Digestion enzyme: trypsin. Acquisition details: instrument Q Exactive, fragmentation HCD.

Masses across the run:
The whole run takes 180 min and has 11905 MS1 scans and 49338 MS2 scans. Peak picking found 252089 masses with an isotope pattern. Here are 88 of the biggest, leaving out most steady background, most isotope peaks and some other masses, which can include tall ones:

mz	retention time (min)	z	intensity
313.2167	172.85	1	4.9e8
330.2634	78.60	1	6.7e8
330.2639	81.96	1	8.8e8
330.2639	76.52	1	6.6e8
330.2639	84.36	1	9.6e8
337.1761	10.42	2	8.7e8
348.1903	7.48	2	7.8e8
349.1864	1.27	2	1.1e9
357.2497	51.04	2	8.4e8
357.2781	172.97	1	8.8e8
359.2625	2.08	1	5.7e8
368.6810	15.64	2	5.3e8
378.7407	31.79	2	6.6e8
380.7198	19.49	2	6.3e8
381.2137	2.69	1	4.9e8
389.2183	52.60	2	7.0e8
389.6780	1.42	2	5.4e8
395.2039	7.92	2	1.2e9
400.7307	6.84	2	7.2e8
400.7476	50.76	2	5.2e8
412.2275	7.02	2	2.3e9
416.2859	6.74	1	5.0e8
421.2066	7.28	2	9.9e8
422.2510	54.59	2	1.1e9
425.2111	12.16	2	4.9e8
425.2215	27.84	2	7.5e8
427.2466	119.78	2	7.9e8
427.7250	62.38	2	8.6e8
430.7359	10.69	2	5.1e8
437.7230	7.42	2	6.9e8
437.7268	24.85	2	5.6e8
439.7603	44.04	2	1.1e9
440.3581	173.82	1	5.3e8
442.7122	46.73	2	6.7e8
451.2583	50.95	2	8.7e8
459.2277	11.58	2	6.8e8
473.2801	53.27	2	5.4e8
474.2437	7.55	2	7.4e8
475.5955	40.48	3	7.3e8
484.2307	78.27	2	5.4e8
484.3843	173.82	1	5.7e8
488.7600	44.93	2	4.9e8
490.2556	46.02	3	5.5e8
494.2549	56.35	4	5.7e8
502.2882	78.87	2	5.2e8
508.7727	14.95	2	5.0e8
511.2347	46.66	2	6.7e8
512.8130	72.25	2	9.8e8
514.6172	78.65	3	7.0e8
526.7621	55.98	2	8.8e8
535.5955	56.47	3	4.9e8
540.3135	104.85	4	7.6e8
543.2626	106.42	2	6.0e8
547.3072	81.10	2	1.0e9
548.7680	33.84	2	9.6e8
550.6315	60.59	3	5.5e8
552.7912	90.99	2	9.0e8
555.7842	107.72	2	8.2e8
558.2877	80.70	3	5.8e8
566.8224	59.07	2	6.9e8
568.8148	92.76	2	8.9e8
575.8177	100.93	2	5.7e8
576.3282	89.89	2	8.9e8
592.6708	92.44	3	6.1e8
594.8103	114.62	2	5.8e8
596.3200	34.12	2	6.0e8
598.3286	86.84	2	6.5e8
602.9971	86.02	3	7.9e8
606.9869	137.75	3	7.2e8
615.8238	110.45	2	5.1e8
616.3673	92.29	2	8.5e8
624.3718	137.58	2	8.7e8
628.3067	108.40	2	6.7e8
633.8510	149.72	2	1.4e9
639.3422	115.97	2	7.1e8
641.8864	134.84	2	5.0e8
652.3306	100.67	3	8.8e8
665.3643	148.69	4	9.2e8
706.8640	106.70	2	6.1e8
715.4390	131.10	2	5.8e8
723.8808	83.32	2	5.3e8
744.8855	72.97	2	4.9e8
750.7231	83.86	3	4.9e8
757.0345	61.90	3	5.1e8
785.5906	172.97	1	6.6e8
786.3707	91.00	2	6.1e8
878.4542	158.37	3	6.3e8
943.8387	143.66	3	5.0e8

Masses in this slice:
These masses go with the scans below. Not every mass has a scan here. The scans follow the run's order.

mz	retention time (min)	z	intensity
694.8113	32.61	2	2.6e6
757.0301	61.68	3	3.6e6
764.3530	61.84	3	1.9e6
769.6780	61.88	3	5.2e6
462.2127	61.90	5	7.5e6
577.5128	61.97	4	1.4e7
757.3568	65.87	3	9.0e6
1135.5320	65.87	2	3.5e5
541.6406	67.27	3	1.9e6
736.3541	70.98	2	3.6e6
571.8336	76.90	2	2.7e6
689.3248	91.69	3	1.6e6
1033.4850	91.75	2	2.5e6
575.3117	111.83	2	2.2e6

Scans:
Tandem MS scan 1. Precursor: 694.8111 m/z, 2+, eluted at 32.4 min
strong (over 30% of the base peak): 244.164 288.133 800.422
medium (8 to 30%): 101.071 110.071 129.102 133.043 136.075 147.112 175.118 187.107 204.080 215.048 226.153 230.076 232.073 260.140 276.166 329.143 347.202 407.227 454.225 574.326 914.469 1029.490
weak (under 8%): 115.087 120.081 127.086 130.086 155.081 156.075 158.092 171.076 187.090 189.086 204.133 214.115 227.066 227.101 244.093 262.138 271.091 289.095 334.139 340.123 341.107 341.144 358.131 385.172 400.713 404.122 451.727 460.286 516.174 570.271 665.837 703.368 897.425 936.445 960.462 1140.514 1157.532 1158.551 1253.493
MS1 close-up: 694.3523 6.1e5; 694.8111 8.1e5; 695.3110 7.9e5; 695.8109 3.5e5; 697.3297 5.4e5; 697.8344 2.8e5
Peak labels:
y1: 175.118
y2: 276.166
y3: 347.202
y4: 460.286
y5: 574.326
y6: 703.368
y7: 800.422
y7^2: 400.713
y8: 914.469
y9: 1029.490
y10: 1157.532
b2: 232.073
y1-NH3: 158.092
y8-NH3: 897.425
y10-NH3: 1140.514
y10-H2O^2: 570.271
a2: 204.080
internal NPE: 341.144
internal QDN: 358.131
internal C(cam)QD: 404.122
internal PENI: 454.225
imm. Q: 101.071
imm. C(cam): 133.043
Likeliest peptide: AC(cam)QDNPENIATR
Posterior probability: 99%

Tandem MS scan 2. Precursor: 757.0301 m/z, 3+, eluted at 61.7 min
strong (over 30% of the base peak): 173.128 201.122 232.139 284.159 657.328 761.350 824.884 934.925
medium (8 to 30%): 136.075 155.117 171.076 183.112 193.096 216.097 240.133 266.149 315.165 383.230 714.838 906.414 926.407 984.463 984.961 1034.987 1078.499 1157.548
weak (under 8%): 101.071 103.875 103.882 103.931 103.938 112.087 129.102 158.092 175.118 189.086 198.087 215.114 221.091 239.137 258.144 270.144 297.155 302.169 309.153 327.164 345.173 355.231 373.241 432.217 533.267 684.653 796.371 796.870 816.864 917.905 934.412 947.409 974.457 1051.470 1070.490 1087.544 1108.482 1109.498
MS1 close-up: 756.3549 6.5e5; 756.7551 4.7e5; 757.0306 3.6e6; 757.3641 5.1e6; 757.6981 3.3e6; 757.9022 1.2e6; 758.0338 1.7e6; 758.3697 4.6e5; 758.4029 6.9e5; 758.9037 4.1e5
Peak labels:
y1: 175.118
y2: 232.139
y4: 432.217
y5: 533.267
y7: 761.350
y9: 947.409
y11: 1157.548
y12^2: 657.328
y13^2: 714.838
y14^2: 796.371
y15^2: 824.884
y16^2: 906.414
y17^2: 934.925
y18^2: 984.463
y19^2: 1034.987
y20^2: 1078.499
b2: 201.122
b3: 302.169
y1-NH3: 158.092
y2-NH3: 215.114
y17-NH3^2: 926.407
b2-H2O: 183.112
b3-H2O: 284.159
b4-H2O: 383.230
a2: 173.128
internal ST-H2O: 171.076
internal ST: 189.086
internal GY-CO: 193.096
internal NT-H2O: 198.087
internal NT: 216.097
internal GY: 221.091
internal TVG-H2O: 240.133
internal TVG: 258.144
internal STVG: 345.173
imm. R-NH3: 112.087
imm. Y: 136.075
y14^2 13C: 796.870
y18^2 13C: 984.961
Likeliest peptide: ISTVGYGYDRPIADNNTAEGR
Posterior probability: 99%

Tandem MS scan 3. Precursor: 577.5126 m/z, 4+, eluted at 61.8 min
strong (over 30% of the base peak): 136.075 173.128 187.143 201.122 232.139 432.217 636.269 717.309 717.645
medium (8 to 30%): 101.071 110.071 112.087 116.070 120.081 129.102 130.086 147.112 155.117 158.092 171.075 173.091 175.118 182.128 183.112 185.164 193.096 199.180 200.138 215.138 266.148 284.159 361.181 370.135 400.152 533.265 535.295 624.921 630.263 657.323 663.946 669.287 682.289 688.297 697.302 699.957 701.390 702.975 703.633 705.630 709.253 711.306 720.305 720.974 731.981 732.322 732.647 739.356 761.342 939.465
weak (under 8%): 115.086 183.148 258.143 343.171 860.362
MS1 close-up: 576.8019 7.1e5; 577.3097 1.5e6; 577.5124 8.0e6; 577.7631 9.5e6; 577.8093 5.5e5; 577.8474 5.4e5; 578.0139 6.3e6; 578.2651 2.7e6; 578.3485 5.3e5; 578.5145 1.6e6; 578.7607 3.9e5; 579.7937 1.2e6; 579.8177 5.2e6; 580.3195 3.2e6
Against scan 2, the neutral mass is about 37.95 Da heavier. The peaks in common include that scan's b2, y1, y2, y4, y5, y7 and y12^2.
Peak labels:
y1: 175.118
y2: 232.139
y3: 361.181
y4: 432.217
y5: 533.265
y7: 761.342
y12^2: 657.323
y17^3: 636.269
y18^3: 669.287
y19^3: 702.975
y20^3: 731.981
b2: 201.122
y1-NH3: 158.092
y3-H2O: 343.171
b2-H2O: 183.112
b3-H2O: 284.159
a2: 173.128
internal TA: 173.091
internal TVG: 258.143
imm. R-NH3: 112.087
imm. Y: 136.075
Likeliest peptide: ISTVGYGYDRPIADNNTAEGR plus a calcium ion in place of two protons (+37.947 Da), site not determined
Posterior probability: 90%

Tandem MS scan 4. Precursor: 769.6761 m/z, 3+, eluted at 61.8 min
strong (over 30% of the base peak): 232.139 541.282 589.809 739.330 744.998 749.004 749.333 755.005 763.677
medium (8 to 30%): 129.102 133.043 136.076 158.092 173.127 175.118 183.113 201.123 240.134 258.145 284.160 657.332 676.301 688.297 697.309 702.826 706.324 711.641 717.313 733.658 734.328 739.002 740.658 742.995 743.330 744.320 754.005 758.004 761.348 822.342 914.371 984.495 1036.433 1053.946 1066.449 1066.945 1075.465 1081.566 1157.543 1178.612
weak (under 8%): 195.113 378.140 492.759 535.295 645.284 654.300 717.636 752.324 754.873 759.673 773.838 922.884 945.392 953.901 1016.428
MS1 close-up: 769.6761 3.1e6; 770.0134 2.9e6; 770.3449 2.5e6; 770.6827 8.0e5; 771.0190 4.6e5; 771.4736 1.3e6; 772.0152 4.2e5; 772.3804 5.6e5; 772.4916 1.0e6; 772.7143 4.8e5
Peak labels:
y1: 175.118
y2: 232.139
y7: 761.348
y11: 1157.543
y12^2: 657.332
y17^2: 953.901
y19^2: 1053.946
b2: 201.123
b14^2: 773.838
b20^2: 1066.945
y1-NH3: 158.092
y7-H2O: 743.330
y7-NH3: 744.320
y17-NH3^2: 945.392
b2-H2O: 183.113
b3-H2O: 284.160
b15-NH3^2: 822.342
a2: 173.127
p-H2O^3: 763.677
internal TVG-H2O: 240.134
internal TVG: 258.145
imm. Y: 136.076
Likeliest peptide: ISTVGYGYDRPIADNNTAEGR, carrying a calcium ion in place of two protons (+37.947 Da) at an undetermined site
Posterior probability: 40%
Next best: other - 60%

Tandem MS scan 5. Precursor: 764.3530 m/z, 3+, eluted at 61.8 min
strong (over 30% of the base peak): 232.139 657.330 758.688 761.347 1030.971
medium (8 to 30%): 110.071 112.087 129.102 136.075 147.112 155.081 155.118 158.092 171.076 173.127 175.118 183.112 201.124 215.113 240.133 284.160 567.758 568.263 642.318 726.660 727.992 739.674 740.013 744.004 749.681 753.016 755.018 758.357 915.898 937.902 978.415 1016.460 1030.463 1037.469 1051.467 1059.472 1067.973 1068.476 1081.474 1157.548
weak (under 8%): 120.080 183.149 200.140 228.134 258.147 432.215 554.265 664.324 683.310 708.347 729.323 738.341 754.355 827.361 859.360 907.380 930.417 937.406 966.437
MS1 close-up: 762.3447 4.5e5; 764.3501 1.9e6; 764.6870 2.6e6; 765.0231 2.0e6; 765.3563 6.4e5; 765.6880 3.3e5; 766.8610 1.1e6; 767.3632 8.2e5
Peak labels:
y1: 175.118
y2: 232.139
y4: 432.215
y7: 761.347
y11: 1157.548
y12^2: 657.330
y20^3: 726.660
b2: 201.124
b9: 978.415
b10^2: 567.758
b13^2: 708.347
b17^2: 930.417
b19^2: 1030.463
y1-NH3: 158.092
y2-NH3: 215.113
y8-NH3: 859.360
y15-NH3^2: 827.361
y17-NH3^2: 937.406
y19-NH3^2: 1037.469
b2-H2O: 183.112
b3-H2O: 284.160
b12-NH3^2: 664.324
a2: 173.127
p-H2O^3: 758.357
p-NH3^3: 758.688
imm. R-NH3: 112.087
imm. Y: 136.075
b10^2 13C: 568.263
y17-NH3^2 13C: 937.902
b19^2 13C: 1030.971
Likeliest peptide: ISTVGYGYDRPIADNNTAEGR and a sodium ion in place of a proton (+21.982 Da), position not fixed by the fragments
Posterior probability: 40%
Next best: other - 60%

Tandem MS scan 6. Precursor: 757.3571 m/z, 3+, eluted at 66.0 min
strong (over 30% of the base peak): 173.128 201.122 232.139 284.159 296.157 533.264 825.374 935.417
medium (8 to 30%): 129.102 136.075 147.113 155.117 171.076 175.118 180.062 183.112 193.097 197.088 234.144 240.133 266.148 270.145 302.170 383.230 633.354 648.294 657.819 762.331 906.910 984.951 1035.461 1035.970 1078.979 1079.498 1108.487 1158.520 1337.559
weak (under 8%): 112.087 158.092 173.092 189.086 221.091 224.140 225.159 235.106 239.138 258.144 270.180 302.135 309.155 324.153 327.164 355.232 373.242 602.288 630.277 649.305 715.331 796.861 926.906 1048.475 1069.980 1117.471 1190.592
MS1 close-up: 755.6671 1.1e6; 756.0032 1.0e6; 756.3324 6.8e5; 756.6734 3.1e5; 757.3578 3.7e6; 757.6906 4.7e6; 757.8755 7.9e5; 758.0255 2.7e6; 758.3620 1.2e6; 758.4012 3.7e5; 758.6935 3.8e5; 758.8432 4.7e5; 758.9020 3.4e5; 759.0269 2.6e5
Compared with scan 2, this peptide measures about 0.98 Da heavier. The peaks in common include scan 2's b2, b3, y1, y2 and y5. Moved by the same mass, divided by the ion's charge: scan 2's y7 to 762.331, y11 to 1158.520, y12^2 to 657.819, y13^2 to 715.331, y14^2 to 796.861.
Peak labels:
y1: 175.118
y2: 232.139
y5: 533.264
y6: 648.294
y7: 762.331
y11: 1158.520
y12^2: 657.819
y13^2: 715.331
y14^2: 796.861
y15^2: 825.374
y16^2: 906.910
y17^2: 935.417
y18^2: 984.951
y19^2: 1035.461
y20^2: 1078.979
b2: 201.122
b3: 302.170
b20^2: 1048.475
y1-NH3: 158.092
y6-H2O: 630.277
y12-NH3^2: 649.305
y17-NH3^2: 926.906
y20-H2O^2: 1069.980
b2-H2O: 183.112
b3-H2O: 284.159
b4-H2O: 383.230
a2: 173.128
internal ST-H2O: 171.076
internal TA: 173.092
internal ST: 189.086
internal GY-CO: 193.097
internal GY: 221.091
internal TVG-H2O: 240.133
internal TVG: 258.144
internal TAE: 302.135
imm. R-NH3: 112.087
imm. Y: 136.075
y19^2 13C: 1035.970
Likeliest peptide: ISTVGYGYDRPIADNN(deam)TAEGR
Posterior probability: 95%

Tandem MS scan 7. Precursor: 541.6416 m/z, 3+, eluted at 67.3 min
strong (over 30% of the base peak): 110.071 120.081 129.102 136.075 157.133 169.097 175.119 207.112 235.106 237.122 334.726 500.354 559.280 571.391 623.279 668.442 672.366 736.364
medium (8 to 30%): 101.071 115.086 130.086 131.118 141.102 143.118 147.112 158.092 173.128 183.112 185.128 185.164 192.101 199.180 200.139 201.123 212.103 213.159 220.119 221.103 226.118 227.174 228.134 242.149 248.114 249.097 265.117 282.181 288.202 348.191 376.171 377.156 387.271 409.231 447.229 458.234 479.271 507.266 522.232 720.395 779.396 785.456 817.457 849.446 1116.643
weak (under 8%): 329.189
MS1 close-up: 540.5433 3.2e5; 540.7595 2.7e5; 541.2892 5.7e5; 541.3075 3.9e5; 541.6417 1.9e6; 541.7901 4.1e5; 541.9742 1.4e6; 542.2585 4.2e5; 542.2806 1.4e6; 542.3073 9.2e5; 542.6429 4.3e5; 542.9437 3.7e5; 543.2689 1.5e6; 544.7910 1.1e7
Peak labels:
y1: 175.119
y2: 288.202
y3: 387.271
y4: 500.354
y5: 571.391
y6: 668.442
y6^2: 334.726
y10: 1116.643
b2: 242.149
b4: 507.266
y1-NH3: 158.092
a4: 479.271
internal PAI: 282.181
imm. Q: 101.071
imm. H: 110.071
imm. Y: 136.075
Likeliest peptide: IQQHPSYTPAIVLR
Posterior probability: 99%

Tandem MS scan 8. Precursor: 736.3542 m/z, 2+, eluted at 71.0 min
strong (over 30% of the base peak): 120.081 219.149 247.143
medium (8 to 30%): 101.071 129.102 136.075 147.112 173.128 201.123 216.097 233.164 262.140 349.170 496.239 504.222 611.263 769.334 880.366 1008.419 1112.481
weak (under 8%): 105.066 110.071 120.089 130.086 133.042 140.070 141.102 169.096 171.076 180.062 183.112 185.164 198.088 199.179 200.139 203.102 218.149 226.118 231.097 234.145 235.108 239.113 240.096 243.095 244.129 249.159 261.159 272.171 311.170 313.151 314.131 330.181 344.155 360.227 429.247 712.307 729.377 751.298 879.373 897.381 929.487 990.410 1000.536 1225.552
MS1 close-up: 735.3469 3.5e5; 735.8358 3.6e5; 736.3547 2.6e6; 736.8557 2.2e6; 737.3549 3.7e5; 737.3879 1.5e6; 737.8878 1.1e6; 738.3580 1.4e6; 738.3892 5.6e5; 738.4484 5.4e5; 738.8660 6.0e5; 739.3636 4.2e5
Peak labels:
y1: 147.112
y2: 262.140
y3: 349.170
y4: 496.239
y5: 611.263
y6: 712.307
y7: 769.334
y8: 897.381
y10: 1112.481
y11: 1225.552
b2: 247.143
b3: 360.227
y1-H2O: 129.102
y1-NH3: 130.086
y2-H2O: 244.129
y8-H2O: 879.373
y8-NH3: 880.366
y9-NH3: 1008.419
y9-H2O^2: 504.222
b4-H2O: 429.247
a2: 219.149
internal LS-CO: 173.128
internal LS-H2O: 183.112
internal SQ-H2O: 198.088
internal LS: 201.123
internal SQ: 216.097
internal FL-CO: 233.164
internal FS: 235.108
internal FL: 261.159
internal SQQ: 344.155
imm. Q: 101.071
imm. F: 120.081
Likeliest peptide: VFLSQQGTDFSDK
Posterior probability: 99%

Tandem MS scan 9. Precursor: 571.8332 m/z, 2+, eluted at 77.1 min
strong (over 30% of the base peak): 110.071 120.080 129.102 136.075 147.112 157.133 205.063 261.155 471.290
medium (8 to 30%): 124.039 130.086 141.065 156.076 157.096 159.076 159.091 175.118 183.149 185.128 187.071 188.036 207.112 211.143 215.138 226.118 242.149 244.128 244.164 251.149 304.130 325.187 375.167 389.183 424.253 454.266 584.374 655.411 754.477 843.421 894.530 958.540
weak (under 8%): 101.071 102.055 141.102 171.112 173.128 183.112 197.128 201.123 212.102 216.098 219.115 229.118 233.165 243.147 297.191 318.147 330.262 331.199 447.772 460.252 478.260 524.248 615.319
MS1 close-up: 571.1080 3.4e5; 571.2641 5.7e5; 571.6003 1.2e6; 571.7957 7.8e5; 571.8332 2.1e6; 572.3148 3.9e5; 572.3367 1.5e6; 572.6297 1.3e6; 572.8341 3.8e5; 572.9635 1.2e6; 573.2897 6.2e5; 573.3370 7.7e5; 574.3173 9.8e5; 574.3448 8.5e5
Peak labels:
y1: 147.112
y2: 261.155
y4: 471.290
y5: 584.374
y6: 655.411
y7: 754.477
y9: 958.540
b2: 185.128
b3: 242.149
b4: 389.183
y1-H2O: 129.102
y1-NH3: 130.086
y2-NH3: 244.128
y4-NH3: 454.266
b4-CH4SO: 325.187
b5-CH4SO: 424.253
a2: 157.133
internal GM(ox)V: 304.130
internal IGM(ox): 318.147
internal GM(ox)VA: 375.167
Likeliest peptide: AIGM(ox)VALPLNK
Posterior probability: 99%

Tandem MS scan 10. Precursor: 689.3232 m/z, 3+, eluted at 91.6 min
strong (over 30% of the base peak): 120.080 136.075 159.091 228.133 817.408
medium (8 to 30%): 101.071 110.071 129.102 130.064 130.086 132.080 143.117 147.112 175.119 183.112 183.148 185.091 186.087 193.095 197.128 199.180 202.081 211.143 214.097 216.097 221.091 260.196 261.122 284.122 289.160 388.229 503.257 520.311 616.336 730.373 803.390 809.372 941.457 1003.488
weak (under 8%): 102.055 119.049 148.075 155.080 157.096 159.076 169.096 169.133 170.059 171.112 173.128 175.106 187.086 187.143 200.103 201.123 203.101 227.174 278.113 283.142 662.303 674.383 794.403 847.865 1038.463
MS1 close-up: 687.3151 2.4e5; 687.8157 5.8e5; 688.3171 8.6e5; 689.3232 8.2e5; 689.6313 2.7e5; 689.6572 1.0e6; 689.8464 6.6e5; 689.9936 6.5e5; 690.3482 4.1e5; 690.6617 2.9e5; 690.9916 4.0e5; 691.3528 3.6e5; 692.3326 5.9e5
Peak labels:
y1: 175.119
y2: 289.160
y3: 388.229
y4: 503.257
y5: 616.336
y6: 730.373
y7: 817.408
y8: 1003.488
b2: 203.101
b2-H2O: 185.091
a2: 175.106
imm. Q: 101.071
imm. F: 120.080
imm. W: 159.091
Likeliest peptide: TTQAFSQNNAWSNLDVNR
Posterior probability: 99%

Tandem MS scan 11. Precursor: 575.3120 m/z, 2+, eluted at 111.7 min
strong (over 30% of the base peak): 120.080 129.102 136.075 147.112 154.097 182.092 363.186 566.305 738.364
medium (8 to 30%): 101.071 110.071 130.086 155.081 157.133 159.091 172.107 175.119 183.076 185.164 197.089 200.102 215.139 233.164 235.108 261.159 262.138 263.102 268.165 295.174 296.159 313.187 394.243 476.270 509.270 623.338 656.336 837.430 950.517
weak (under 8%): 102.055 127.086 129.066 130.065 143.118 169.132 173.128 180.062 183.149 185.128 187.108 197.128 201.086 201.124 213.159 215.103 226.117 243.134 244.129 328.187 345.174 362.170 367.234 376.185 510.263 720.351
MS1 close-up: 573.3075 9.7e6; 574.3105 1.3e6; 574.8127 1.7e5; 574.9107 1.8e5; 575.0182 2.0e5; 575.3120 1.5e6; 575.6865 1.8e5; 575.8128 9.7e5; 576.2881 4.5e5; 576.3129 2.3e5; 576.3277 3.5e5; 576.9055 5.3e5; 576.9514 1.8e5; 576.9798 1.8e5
Peak labels:
y1: 147.112
y2: 262.138
y3: 363.186
y4: 476.270
y5: 623.338
y6: 738.364
y7: 837.430
y8: 950.517
b2: 200.102
b3: 313.187
y1-H2O: 129.102
y1-NH3: 130.086
y2-H2O: 244.129
y3-H2O: 345.174
y6-H2O: 720.351
b2-H2O: 182.092
b2-NH3: 183.076
b3-H2O: 295.174
b3-NH3: 296.159
b4-H2O: 394.243
b5-H2O: 509.270
b6-H2O: 656.336
a1: 101.071
a2: 172.107
p-H2O^2: 566.305
internal AL-CO: 157.133
internal AL: 185.128
internal LV-CO: 185.164
internal VD-CO: 187.108
internal LT-H2O: 197.128
internal LV: 213.159
internal VD: 215.103
internal LT: 215.139
internal FL-CO: 233.164
internal DF-CO: 235.108
internal FL: 261.159
internal DF: 263.102
internal LVD: 328.187
internal VDF: 362.170
internal DFL: 376.185
imm. F: 120.080
Likeliest peptide: QALVDFLTDK
Posterior probability: 99%

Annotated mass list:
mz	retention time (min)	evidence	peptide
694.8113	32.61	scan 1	AC(cam)QDNPENIATR
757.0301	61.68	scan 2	ISTVGYGYDRPIADNNTAEGR
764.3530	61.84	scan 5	ISTVGYGYDRPIADNNTAEGR, carrying a sodium ion in place of a proton (+21.982 Da) at an undetermined site (only a guess)
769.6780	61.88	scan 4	ISTVGYGYDRPIADNNTAEGR plus a calcium ion in place of two protons (+37.947 Da), site not determined (only a guess)
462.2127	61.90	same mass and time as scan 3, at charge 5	ISTVGYGYDRPIADNNTAEGR with a calcium ion in place of two protons (+37.947 Da) (unlocalised)
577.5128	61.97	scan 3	ISTVGYGYDRPIADNNTAEGR, carrying a calcium ion in place of two protons (+37.947 Da) at an undetermined site
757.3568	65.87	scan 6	ISTVGYGYDRPIADNN(deam)TAEGR
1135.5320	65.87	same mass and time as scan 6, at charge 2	ISTVGYGYDRPIADNN(deam)TAEGR
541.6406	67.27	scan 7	IQQHPSYTPAIVLR
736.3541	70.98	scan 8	VFLSQQGTDFSDK
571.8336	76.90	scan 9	AIGM(ox)VALPLNK
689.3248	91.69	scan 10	TTQAFSQNNAWSNLDVNR
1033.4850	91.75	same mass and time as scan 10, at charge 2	TTQAFSQNNAWSNLDVNR
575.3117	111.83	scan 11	QALVDFLTDK